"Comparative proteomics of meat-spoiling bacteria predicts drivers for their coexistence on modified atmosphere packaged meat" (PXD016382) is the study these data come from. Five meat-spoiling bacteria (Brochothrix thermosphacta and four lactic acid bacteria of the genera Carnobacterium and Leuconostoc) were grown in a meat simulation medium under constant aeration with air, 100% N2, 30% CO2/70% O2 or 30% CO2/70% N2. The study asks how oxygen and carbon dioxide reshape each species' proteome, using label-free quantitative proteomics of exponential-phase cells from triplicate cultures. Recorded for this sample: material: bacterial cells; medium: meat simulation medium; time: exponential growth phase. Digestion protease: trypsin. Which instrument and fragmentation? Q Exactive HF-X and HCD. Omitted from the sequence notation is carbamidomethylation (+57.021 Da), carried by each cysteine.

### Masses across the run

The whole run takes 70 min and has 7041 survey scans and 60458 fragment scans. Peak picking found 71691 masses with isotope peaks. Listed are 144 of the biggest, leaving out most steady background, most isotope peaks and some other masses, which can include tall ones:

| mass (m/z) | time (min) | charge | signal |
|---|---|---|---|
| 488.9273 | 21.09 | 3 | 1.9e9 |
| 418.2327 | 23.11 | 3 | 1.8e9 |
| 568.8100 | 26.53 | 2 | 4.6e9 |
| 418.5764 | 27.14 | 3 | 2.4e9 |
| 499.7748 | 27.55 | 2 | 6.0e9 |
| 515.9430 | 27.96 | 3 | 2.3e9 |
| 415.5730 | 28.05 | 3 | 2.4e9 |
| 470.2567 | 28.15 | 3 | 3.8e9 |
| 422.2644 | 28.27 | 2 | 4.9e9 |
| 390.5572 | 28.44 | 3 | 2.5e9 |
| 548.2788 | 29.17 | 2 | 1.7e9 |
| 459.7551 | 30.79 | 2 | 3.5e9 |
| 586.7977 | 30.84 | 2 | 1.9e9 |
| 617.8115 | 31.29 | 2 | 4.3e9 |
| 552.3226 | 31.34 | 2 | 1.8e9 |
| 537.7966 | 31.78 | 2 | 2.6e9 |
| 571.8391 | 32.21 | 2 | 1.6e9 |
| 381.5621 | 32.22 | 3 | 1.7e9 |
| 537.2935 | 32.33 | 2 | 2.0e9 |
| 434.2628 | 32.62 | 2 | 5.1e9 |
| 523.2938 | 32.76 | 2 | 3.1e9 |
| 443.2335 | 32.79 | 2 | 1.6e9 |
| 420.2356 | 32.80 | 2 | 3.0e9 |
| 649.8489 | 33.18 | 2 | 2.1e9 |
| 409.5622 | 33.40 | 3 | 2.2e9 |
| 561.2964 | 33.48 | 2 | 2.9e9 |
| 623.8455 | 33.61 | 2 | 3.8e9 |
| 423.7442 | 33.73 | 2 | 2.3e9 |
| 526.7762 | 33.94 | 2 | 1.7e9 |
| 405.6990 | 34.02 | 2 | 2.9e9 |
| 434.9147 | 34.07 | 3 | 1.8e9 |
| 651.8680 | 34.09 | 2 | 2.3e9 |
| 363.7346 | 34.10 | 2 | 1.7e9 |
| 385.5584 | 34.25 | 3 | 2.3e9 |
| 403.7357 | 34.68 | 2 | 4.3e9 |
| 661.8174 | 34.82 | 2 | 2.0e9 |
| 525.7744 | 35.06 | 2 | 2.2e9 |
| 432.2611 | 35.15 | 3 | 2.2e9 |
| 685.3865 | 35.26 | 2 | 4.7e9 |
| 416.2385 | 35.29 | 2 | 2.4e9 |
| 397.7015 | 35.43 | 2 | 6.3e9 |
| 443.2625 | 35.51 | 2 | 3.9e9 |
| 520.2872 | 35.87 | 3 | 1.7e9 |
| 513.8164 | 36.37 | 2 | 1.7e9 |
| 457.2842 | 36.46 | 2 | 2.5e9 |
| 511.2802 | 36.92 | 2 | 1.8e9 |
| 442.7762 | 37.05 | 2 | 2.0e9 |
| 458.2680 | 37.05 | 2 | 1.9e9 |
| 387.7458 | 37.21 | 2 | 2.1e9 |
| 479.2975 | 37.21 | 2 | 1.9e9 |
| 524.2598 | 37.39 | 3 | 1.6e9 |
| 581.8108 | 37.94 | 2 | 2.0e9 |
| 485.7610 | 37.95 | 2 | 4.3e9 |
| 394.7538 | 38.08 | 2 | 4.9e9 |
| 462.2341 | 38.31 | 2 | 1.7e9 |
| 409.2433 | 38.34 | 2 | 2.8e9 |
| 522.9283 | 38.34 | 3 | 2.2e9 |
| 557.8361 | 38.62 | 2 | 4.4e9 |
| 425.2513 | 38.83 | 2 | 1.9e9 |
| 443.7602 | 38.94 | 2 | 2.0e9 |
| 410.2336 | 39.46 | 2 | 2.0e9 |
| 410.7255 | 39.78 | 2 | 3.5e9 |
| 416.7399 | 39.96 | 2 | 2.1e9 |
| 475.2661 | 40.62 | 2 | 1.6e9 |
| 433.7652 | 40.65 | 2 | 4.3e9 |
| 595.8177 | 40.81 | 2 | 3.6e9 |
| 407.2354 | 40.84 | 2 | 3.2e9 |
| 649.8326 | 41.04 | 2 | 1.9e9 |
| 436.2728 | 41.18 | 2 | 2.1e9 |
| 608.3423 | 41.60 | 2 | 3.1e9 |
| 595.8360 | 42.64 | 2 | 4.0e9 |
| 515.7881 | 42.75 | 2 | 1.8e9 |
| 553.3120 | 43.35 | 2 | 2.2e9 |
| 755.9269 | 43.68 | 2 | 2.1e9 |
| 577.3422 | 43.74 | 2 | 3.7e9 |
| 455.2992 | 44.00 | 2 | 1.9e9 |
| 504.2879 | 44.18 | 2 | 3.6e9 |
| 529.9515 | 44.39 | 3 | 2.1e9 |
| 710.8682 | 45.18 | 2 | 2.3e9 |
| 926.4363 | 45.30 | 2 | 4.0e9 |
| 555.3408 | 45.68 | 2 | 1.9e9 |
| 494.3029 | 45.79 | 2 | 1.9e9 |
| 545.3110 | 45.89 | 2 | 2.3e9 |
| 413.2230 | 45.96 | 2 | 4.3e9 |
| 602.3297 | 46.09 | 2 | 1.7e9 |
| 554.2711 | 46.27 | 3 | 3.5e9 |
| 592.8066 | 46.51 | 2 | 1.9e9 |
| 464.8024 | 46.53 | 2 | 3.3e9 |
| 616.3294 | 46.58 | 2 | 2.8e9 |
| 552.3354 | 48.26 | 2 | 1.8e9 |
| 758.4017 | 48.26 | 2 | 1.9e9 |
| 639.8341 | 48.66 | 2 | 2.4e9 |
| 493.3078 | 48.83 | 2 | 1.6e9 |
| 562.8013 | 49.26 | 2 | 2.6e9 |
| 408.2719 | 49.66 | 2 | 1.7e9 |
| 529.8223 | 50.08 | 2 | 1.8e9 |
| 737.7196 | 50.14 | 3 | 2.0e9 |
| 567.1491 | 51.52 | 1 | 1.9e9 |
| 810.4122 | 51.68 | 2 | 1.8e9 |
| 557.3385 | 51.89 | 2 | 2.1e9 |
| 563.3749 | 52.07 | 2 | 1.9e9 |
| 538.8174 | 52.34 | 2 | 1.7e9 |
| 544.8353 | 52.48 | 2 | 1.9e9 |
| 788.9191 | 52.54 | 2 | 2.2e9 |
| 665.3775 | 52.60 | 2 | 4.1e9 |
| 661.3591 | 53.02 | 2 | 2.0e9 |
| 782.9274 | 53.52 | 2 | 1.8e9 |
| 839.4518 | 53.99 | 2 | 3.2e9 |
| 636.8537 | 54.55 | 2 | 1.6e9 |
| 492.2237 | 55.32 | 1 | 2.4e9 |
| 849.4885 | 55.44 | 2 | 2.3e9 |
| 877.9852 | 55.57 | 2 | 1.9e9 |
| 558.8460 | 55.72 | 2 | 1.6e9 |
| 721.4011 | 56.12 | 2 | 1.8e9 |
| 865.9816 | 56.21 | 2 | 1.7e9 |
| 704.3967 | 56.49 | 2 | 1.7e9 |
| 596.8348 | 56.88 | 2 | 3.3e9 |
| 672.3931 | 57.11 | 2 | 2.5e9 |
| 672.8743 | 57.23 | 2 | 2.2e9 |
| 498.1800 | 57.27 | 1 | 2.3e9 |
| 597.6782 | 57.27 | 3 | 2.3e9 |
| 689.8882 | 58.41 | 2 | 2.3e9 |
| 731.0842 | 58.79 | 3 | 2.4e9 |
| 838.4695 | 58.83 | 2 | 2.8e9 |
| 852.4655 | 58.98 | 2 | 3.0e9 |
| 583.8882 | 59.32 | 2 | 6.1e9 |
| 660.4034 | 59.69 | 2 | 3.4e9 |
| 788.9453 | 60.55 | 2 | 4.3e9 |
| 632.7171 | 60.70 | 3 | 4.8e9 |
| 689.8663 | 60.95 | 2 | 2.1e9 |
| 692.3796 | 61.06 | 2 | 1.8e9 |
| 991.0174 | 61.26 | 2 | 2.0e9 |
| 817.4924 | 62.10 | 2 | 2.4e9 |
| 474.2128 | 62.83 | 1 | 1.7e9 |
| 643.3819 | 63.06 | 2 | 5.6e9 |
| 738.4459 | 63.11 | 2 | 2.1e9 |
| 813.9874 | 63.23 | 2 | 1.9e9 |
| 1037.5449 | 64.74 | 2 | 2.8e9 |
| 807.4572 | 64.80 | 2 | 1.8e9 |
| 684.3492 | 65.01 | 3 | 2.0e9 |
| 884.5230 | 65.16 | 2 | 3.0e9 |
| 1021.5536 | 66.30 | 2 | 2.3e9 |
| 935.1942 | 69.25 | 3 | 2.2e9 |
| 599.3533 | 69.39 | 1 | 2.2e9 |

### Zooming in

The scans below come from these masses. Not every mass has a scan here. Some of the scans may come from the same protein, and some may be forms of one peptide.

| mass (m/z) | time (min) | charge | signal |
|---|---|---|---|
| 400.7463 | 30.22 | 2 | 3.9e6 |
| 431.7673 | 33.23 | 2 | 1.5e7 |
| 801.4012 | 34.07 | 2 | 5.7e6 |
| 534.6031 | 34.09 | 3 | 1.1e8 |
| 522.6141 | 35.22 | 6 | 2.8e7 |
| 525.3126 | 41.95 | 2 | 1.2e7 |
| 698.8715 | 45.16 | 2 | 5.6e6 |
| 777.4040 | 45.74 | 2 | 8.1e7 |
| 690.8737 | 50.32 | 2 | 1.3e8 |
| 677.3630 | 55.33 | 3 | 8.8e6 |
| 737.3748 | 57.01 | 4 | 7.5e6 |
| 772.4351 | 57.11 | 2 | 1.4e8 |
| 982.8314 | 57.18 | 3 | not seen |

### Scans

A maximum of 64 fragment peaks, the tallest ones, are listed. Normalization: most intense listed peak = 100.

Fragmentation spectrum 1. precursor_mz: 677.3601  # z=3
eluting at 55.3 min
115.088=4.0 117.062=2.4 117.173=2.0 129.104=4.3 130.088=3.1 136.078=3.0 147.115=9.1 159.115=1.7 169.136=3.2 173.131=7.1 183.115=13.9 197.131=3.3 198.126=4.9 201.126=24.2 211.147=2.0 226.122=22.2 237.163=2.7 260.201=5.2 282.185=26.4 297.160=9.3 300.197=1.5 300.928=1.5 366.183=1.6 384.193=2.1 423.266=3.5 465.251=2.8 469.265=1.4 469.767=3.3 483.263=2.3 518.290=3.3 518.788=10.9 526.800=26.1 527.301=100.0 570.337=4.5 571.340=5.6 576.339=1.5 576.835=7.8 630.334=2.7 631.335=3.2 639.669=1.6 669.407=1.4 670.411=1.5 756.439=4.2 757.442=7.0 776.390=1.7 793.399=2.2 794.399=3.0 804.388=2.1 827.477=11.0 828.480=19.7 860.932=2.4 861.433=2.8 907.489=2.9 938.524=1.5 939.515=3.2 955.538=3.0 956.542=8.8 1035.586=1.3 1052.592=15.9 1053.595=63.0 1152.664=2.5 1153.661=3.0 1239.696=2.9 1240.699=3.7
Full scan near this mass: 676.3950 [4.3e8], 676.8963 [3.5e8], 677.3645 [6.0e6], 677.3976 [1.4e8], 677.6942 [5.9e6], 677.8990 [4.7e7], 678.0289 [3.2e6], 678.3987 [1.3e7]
Hits: {"LPVISCN[Deamidated]GALIRDWETGK": 0.30, "other": 0.70}
From: Cof-type HAD-IIB family hydrolase (BTBSAS_90003, A0A1D2LPH8), if the peptide is right
Peak identities: 147.115 is y1+ | 130.088 is y1-NH3+ | 861.433 is y15++ iso1 | 860.932 is y15++ | 804.388 is y14++ | 211.147 is b2+

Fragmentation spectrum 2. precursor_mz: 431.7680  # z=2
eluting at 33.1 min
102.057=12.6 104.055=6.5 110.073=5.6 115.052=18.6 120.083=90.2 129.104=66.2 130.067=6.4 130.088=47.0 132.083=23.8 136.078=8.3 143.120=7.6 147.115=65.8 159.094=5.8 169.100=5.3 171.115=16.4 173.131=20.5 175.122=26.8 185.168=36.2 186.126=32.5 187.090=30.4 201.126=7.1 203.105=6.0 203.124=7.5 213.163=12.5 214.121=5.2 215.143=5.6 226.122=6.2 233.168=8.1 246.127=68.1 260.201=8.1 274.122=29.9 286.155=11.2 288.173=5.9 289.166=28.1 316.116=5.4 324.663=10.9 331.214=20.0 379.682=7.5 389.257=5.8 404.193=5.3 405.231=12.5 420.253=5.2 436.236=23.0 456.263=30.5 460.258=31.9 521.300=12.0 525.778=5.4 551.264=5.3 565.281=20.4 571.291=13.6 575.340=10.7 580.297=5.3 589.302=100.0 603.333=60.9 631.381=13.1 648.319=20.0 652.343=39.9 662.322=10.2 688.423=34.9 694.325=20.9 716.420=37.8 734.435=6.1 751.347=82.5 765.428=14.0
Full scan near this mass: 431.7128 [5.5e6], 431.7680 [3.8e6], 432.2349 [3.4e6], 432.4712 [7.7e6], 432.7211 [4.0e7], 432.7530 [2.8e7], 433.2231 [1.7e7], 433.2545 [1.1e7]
Hits: {"DIRAFLK": 0.35, "VRAEFLK": 0.25, "other": 0.40}
The evidence is split between these peptides.
Peak identities (first sequence): 120.083 is imm. F | 129.104 is y1-H2O+ | 147.115 is y1+ | 603.333 is b5+ | 130.088 is y1-NH3+ | 716.420 is b6+ | 688.423 is a6+ | 456.263 is b4+ | 575.340 is a5+ | 260.201 is y2+ | 201.126 is a2+ | 389.257 is y3-H2O+
Probable co-eluting peptide: VLMTSSVK, 2+, precursor 432.75. Ions: 213.163 is b2+ | 420.253 is y4+ | 521.300 is y5+ | 652.343 is y6+ | 765.428 is y7+

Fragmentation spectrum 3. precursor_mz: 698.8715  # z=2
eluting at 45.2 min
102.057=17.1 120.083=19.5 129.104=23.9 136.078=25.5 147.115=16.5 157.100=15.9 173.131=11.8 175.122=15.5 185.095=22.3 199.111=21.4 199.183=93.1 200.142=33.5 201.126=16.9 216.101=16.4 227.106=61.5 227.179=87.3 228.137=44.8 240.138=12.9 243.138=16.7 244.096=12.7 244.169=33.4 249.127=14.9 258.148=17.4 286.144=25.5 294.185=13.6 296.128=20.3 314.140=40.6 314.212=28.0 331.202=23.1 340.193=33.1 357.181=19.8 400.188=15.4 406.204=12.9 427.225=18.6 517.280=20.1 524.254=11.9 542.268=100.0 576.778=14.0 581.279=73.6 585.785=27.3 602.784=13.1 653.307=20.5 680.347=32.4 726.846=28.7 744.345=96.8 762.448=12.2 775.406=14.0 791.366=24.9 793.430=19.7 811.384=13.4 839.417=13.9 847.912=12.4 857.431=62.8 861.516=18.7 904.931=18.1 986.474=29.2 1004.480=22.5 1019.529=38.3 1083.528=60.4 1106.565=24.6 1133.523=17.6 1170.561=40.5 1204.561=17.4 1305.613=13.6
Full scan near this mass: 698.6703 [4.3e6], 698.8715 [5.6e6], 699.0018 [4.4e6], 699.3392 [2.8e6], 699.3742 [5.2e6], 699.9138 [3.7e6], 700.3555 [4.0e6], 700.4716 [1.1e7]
Hits: {"LLSPELYGTM[Oxidation]TR": 0.99}
From: Cof-type HAD-IIB family hydrolase (BTBSAS_90003, A0A1D2LPH8)
Peak identities: 542.268 is y9++ | 744.345 is y6+ | 199.183 is a2+ | 227.179 is b2+ | 581.279 is y5+ | 857.431 is y7+ | 227.106 is internal PE | 1083.528 is y9+ | 314.140 is internal SPE | 1170.561 is y10+ | 1019.529 is y9-CH4SO+ | 340.193 is internal PEL | 680.347 is y6-CH4SO+ | 986.474 is y8+ | 314.212 is b3+ | 585.785 is y10++ | 136.078 is imm. Y | 1106.565 is y10-CH4SO+ | 185.095 is internal SP | 199.111 is internal PE-CO | 296.128 is internal SPE-H2O | 517.280 is y5-CH4SO+ | 793.430 is y7-CH4SO+ | 427.225 is internal LSPE | 102.057 is imm. E | 201.126 is internal LS | 243.138 is internal EL | 157.100 is internal SP-CO | 175.122 is y1+ | 576.778 is y10-H2O++ | 839.417 is y7-H2O+ | 406.204 is internal ELY | 524.254 is y4+ | 173.131 is internal LS-CO
Probable co-eluting peptide: DGINLEFTAENDSDNKSPK, 3+, precursor 698.67. Ions: 147.115 is y1+ | 244.169 is y2+ | 286.144 is b3+ | 331.202 is y3+ | 400.188 is b4+ | 775.406 is y7+ | 1004.480 is y9+ | 1133.523 is y10+ | 1204.561 is b11+ | 1305.613 is y12+

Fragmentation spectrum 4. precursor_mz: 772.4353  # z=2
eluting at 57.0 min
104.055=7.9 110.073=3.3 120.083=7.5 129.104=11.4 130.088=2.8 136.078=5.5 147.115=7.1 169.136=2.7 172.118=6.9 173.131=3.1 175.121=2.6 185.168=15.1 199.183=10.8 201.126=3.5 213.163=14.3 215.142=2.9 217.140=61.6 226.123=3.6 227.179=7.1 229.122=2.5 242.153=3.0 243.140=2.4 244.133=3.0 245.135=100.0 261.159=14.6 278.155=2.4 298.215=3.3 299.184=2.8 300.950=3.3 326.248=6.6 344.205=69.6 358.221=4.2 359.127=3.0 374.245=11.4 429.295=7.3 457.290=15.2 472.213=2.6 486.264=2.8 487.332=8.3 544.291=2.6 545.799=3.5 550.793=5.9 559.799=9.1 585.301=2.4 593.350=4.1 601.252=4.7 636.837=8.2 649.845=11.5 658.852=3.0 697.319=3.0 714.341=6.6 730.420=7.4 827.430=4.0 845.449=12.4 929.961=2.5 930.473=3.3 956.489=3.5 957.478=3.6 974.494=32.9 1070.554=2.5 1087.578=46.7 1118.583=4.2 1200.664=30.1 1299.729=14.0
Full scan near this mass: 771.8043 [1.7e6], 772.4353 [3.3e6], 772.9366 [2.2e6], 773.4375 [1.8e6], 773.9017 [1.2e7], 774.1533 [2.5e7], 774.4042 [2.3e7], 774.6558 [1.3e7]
Hits: {"MLVIIEDNELLNK": 0.99}
From: Cof-type HAD-IIB family hydrolase (BTBSAS_90003, A0A1D2LPH8)
Peak identities: 245.135 is b2+ | 344.205 is b3+ | 217.140 is a2+ | 1087.578 is y9+ | 974.494 is y8+ | 1200.664 is y10+ | 457.290 is b4+ | 185.168 is internal LV-CO | 261.159 is y2+ | 213.163 is internal LV | 1299.729 is y11+ | 845.449 is y7+ | 374.245 is y3+ | 129.104 is y1-H2O+ | 199.183 is internal II-CO | 487.332 is y4+ | 104.055 is imm. M | 730.420 is y6+ | 429.295 is a4+ | 227.179 is internal II | 147.115 is y1+ | 326.248 is internal LVI | 827.430 is y7-H2O+ | 956.489 is y8-H2O+ | 359.127 is internal EDN | 244.133 is y2-NH3+ | 130.088 is y1-NH3+ | 472.213 is internal IEDN | 544.291 is y9++ | 1070.554 is y9-NH3+

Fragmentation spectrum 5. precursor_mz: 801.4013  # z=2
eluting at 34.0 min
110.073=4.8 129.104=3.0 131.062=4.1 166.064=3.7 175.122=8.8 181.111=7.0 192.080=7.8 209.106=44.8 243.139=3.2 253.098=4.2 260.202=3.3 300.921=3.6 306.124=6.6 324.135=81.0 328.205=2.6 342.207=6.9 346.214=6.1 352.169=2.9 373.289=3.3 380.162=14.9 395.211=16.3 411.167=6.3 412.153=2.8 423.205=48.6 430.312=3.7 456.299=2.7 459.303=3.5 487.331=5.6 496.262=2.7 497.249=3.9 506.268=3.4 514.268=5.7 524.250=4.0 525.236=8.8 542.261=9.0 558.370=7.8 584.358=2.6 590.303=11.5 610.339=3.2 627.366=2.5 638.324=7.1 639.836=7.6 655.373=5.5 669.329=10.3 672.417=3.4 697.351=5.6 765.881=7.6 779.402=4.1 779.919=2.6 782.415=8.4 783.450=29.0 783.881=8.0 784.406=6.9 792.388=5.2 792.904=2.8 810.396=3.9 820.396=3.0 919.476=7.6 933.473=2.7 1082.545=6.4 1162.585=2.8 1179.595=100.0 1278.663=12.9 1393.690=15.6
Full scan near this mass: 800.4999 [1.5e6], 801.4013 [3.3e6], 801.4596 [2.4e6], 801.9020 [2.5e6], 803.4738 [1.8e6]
Hits: {"AHDVPYHIYTTER": 0.99}
From: Cof-type HAD-IIB family hydrolase (BTBSAS_90003, A0A1D2LPH8)
Peak identities: 1179.595 is y9+ | 324.135 is b3+ | 423.205 is b4+ | 209.106 is b2+ | 395.211 is a4+ | 1393.690 is y11+ | 1278.663 is y10+ | 590.303 is y9++ | 669.329 is y5+ | 175.122 is y1+ | 782.415 is y6+ | 765.881 is y12++ | 919.476 is y7+ | 639.836 is y10++ | 181.111 is a2+ | 306.124 is b3-H2O+ | 1082.545 is y8+ | 697.351 is y11++ | 792.388 is prec-H2O++ | 110.073 is imm. H | 253.098 is internal HD | 506.268 is y4+ | 352.169 is internal HDV | 933.473 is b8+

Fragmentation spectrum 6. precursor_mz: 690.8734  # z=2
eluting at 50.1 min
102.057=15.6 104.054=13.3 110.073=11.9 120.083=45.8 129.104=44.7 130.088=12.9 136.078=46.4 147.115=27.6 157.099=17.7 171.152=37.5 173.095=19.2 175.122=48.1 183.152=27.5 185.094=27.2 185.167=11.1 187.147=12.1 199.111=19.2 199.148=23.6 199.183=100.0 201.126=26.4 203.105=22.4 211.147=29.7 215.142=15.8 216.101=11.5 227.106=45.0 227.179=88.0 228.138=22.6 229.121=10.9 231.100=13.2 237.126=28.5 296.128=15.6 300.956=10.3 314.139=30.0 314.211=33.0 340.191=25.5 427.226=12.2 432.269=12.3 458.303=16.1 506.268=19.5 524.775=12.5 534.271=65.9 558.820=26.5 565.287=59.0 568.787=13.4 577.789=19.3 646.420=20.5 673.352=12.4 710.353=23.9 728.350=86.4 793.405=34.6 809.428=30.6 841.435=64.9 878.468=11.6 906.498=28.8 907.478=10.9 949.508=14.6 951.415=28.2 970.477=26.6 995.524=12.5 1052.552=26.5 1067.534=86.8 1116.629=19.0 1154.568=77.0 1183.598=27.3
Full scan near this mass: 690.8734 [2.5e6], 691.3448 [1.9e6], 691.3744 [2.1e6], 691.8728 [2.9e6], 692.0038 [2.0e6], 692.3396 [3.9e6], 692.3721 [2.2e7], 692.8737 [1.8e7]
Against scan 3, this peptide measures about 16.00 Da lighter. The peaks in common include that scan's b2+, b3+ and y1+. Shifted by that mass: scan 3's y5+ to 565.287, y6+ to 728.350, y7+ to 841.435, y8+ to 970.477, y9+ to 1067.534.
Hits: {"LLSPELYGTMTR": 0.99}
From: Cof-type HAD-IIB family hydrolase (BTBSAS_90003, A0A1D2LPH8)
Peak identities: 199.183 is a2+ | 227.179 is b2+ | 1067.534 is y9+ | 728.350 is y6+ | 1154.568 is y10+ | 534.271 is y9++ | 841.435 is y7+ | 565.287 is y5+ | 175.122 is y1+ | 136.078 is imm. Y | 227.106 is internal PE | 314.211 is b3+ | 314.139 is internal SPE | 185.094 is internal SP | 970.477 is y8+ | 201.126 is internal LS | 340.191 is internal PEL | 577.789 is y10++ | 199.111 is internal PE-CO | 157.099 is internal SP-CO | 296.128 is internal SPE-H2O | 102.057 is imm. E | 568.787 is y10-H2O++ | 104.054 is imm. M | 427.226 is internal LSPE

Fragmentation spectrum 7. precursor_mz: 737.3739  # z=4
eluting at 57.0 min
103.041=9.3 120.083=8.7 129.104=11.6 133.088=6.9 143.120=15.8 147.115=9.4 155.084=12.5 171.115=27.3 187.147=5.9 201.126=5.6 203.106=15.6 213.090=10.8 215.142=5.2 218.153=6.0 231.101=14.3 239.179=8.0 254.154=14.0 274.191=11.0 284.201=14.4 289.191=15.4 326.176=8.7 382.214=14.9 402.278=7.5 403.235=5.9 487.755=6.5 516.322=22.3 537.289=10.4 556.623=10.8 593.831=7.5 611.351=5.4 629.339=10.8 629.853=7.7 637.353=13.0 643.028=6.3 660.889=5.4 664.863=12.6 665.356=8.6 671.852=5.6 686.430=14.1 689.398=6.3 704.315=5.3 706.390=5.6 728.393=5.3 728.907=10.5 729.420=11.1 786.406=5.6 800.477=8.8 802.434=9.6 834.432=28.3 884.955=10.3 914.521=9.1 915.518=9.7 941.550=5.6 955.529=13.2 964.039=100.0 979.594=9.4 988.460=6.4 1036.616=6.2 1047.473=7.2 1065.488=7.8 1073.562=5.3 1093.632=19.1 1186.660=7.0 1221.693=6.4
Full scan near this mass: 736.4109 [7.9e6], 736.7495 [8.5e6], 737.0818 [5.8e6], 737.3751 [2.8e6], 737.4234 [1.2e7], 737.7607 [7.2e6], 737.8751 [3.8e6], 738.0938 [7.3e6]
Hits: {"TEDEKTPYTITPDILGALHEDEAM[Oxidation]LK": 0.90}
From: Cof-type HAD-IIB family hydrolase (BTBSAS_90003, A0A1D2LPH8)
Peak identities: 834.432 is y15++ | 203.106 is a2+ | 231.101 is b2+ | 129.104 is y1-H2O+ | 556.623 is y15+++ | 213.090 is b2-H2O+ | 884.955 is y16++ | 802.434 is y15-CH4SO++ | 147.115 is y1+ | 1065.488 is b9+ | 1047.473 is b9-H2O+ | 988.460 is y8+ | 671.852 is y12++ | 1073.562 is y19++ | 704.315 is b6+ | 728.393 is y13++
Probable co-eluting peptide: GLLPGYRPELSLNNGIIEVR, 3+, precursor 737.43. Ions: 171.115 is b2+ | 274.191 is y2+ | 284.201 is b3+ | 403.235 is y3+ | 516.322 is y4+ | 686.430 is y6+ | 800.477 is y7+ | 914.521 is y8+

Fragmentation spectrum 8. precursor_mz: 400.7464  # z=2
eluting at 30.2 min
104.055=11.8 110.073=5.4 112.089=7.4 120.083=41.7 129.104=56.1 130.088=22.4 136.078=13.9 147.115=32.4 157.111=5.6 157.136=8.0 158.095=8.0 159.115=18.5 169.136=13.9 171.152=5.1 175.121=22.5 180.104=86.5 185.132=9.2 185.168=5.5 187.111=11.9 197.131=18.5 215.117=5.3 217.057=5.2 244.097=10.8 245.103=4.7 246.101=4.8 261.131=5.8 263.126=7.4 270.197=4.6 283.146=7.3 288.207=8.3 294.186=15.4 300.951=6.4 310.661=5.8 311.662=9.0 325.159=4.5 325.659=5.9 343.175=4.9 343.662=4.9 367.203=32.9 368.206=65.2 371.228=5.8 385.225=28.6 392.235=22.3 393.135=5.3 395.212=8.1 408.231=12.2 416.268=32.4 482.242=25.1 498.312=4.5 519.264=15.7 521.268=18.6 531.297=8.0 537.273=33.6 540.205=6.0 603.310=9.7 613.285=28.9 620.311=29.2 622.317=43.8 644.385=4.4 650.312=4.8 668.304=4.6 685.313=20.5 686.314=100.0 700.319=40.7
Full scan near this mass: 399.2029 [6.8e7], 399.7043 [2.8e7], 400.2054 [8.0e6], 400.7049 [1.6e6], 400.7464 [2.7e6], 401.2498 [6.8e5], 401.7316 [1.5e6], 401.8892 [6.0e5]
Hits: {"RLDLGAR": 0.70, "other": 0.30}
From: Cof-type HAD-IIB family hydrolase (BTBSAS_90003, A0A1D2LPH8), if the peptide is right
Peak identities: 416.268 is y4+ | 385.225 is b3+ | 175.121 is y1+ | 392.235 is prec-NH3++ | 531.297 is y5+ | 158.095 is y1-NH3+ | 112.089 is imm. R-NH3 | 157.111 is y1-H2O+ | 270.197 is b2+ | 498.312 is b4+ | 644.385 is y6+

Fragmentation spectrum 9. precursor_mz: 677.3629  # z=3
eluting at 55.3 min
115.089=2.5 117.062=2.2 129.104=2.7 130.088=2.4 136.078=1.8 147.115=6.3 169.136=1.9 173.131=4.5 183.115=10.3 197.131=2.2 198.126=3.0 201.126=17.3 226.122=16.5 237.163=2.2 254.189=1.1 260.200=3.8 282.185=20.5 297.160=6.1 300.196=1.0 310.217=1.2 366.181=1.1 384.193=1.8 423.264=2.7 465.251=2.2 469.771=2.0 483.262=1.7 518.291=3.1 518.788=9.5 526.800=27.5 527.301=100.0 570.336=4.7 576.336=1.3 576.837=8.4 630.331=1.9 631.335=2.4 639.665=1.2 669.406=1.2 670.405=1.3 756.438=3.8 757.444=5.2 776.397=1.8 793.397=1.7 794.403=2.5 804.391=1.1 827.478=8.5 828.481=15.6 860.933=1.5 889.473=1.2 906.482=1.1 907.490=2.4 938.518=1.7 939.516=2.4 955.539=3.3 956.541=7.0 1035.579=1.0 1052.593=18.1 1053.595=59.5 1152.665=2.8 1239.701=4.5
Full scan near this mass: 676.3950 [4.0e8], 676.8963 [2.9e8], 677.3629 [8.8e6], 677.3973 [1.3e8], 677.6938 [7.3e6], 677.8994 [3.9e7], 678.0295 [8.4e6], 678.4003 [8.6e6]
Hits: not identified

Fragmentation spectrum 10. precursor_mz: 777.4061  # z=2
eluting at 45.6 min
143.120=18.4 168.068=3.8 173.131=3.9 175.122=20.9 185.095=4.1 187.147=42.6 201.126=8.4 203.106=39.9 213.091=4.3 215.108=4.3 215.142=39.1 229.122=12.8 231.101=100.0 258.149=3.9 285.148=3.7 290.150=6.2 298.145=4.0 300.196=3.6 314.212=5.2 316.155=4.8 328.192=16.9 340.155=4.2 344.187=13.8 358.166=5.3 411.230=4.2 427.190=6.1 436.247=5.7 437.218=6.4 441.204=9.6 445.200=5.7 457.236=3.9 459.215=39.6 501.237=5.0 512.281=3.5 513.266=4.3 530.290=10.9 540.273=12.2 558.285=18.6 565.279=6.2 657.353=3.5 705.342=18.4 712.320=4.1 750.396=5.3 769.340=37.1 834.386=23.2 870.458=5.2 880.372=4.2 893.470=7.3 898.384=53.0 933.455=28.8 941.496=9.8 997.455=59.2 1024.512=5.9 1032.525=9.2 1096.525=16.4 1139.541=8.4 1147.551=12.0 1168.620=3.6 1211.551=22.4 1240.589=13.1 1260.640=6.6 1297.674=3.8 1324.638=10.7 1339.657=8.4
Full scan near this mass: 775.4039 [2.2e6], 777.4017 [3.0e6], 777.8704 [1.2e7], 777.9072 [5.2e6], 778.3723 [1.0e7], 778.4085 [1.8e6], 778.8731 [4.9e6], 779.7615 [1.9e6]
Hits: {"TIVTDMDGTALTSTK": 0.90}
From: Cof-type HAD-IIB family hydrolase (BTBSAS_90003, A0A1D2LPH8)
Peak identities: 187.147 is a2+ | 215.142 is b2+ | 1240.589 is y12+ | 530.290 is b5+ | 1139.541 is y11+ | 1339.657 is y13+ | 893.470 is y9+ | 1024.512 is y10+ | 436.247 is y4+ | 314.212 is b3+ | 512.281 is b5-H2O+
Probable co-eluting peptide: TELDVVEGM[Oxidation]QFDR, 2+, precursor 777.87. Ions: 175.122 is y1+ | 231.101 is b2+ | 290.150 is y2+ | 344.187 is b3+ | 437.218 is y3+ | 459.215 is b4+ | 558.285 is b5+ | 565.279 is y4+ | 657.353 is b6+ | 712.320 is y5+ | 769.340 is y6+ | 898.384 is y7+ | 997.455 is y8+ | 1096.525 is y9+ | 1211.551 is y10+ | 1324.638 is y11+

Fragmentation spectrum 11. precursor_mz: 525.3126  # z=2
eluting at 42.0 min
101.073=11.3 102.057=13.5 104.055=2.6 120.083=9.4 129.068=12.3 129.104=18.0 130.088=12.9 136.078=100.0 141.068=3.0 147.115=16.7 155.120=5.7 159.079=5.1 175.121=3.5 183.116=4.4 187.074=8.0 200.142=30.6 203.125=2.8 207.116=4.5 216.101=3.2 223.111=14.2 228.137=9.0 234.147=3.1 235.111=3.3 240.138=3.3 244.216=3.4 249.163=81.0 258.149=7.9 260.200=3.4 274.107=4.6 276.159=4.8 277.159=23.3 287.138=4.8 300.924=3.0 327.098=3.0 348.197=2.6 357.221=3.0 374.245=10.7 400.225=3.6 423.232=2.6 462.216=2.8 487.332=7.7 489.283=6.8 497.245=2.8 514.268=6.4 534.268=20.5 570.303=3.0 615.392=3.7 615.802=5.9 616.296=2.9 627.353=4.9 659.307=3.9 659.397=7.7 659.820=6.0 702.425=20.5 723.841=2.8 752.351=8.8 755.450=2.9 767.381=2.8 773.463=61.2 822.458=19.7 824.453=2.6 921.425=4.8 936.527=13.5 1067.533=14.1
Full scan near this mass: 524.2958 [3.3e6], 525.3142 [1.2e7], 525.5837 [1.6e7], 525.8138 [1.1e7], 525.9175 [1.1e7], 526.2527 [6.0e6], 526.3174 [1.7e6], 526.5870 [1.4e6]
Hits: {"LYASQLNIK": 0.99}
From: Cof-type HAD-IIB family hydrolase (BTBSAS_90003, A0A1D2LPH8)
Peak identities: 136.078 is imm. Y | 249.163 is a2+ | 773.463 is y7+ | 200.142 is internal LN-CO | 277.159 is b2+ | 702.425 is y6+ | 129.104 is y1-H2O+ | 147.115 is y1+ | 936.527 is y8+ | 130.088 is y1-NH3+ | 101.073 is imm. Q | 374.245 is y3+ | 228.137 is internal LN | 487.332 is y4+ | 159.079 is internal AS | 287.138 is internal ASQ | 207.116 is internal YA-CO | 615.392 is y5+ | 400.225 is internal ASQL | 260.200 is y2+ | 235.111 is internal YA | 216.101 is internal SQ | 141.068 is internal AS-H2O | 357.221 is y3-NH3+ | 755.450 is y7-H2O+ | 348.197 is b3+

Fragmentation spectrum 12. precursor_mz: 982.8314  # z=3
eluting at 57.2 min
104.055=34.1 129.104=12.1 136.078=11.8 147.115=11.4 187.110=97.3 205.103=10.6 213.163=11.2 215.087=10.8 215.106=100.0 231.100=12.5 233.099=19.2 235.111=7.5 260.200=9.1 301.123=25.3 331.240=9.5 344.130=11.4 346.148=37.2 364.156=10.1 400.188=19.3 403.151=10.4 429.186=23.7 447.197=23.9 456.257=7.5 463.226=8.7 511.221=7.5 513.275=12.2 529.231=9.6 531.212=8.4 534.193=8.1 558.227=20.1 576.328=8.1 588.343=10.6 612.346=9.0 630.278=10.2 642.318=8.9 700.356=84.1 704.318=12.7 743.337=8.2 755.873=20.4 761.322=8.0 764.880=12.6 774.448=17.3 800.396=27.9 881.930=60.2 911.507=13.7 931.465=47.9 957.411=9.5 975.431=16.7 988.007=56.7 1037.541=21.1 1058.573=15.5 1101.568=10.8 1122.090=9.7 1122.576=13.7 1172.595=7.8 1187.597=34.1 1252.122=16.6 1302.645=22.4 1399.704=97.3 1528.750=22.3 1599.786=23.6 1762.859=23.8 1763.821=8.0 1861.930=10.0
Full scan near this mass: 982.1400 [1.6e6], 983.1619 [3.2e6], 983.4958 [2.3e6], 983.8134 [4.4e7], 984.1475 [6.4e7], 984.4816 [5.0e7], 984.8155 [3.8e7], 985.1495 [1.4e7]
Hits: {"TEDEKTPYTITPDILGALHEDEAM[Oxidation]LK": 0.25, "TEDEKTPYTITP[Oxidation]DILGALHEDEAMLK": 0.05, "TEDEKTP[Oxidation]YTITPDILGALHEDEAMLK": 0.05, "other": 0.65}
These differ only in where the modification sits.
From: Cof-type HAD-IIB family hydrolase (BTBSAS_90003, A0A1D2LPH8), if the peptide is right
Peak identities (first sequence): 104.055 is imm. M | 1037.541 is y9-CH4SO+ | 704.318 is b6+ | 231.100 is b2+ | 129.104 is y1-H2O+ | 136.078 is imm. Y | 147.115 is y1+ | 1122.090 is y20++ | 260.200 is y2+ | 1172.595 is y21++

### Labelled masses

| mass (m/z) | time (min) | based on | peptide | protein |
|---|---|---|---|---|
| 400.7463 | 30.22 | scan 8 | RLDLGAR (uncertain) | Cof-type HAD-IIB family hydrolase (A0A1D2LPH8), if the peptide is right |
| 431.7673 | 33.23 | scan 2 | DIRAFLK (only a guess) | - |
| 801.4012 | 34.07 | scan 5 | AHDVPYHIYTTER | Cof-type HAD-IIB family hydrolase (A0A1D2LPH8) |
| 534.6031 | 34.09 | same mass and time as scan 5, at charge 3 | AHDVPYHIYTTER | Cof-type HAD-IIB family hydrolase (A0A1D2LPH8) |
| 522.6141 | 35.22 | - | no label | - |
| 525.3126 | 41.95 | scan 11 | LYASQLNIK | Cof-type HAD-IIB family hydrolase (A0A1D2LPH8) |
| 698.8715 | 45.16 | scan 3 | LLSPELYGTM[Oxidation]TR | Cof-type HAD-IIB family hydrolase (A0A1D2LPH8) |
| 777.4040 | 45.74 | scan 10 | TIVTDMDGTALTSTK | Cof-type HAD-IIB family hydrolase (A0A1D2LPH8) |
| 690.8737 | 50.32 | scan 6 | LLSPELYGTMTR | Cof-type HAD-IIB family hydrolase (A0A1D2LPH8) |
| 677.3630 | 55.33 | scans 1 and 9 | LPVISCN[Deamidated]GALIRDWETGK (only a guess) | Cof-type HAD-IIB family hydrolase (A0A1D2LPH8), if the peptide is right |
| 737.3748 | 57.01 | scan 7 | TEDEKTPYTITPDILGALHEDEAM[Oxidation]LK | Cof-type HAD-IIB family hydrolase (A0A1D2LPH8) |
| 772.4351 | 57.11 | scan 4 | MLVIIEDNELLNK | Cof-type HAD-IIB family hydrolase (A0A1D2LPH8) |
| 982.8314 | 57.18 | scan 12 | TEDEKTPYTITPDILGALHEDEAM[Oxidation]LK (only a guess) | Cof-type HAD-IIB family hydrolase (A0A1D2LPH8), if the peptide is right |

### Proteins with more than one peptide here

- Scans 3, 4, 5, 6, 7, 10 and 11: 6 peptides of Cof-type HAD-IIB family hydrolase (BTBSAS_90003, A0A1D2LPH8). These scans cover residues 8-22, 55-63, 102-126 and 136-174 of its 277 residues. Scans 1, 8 and 12 may belong here too.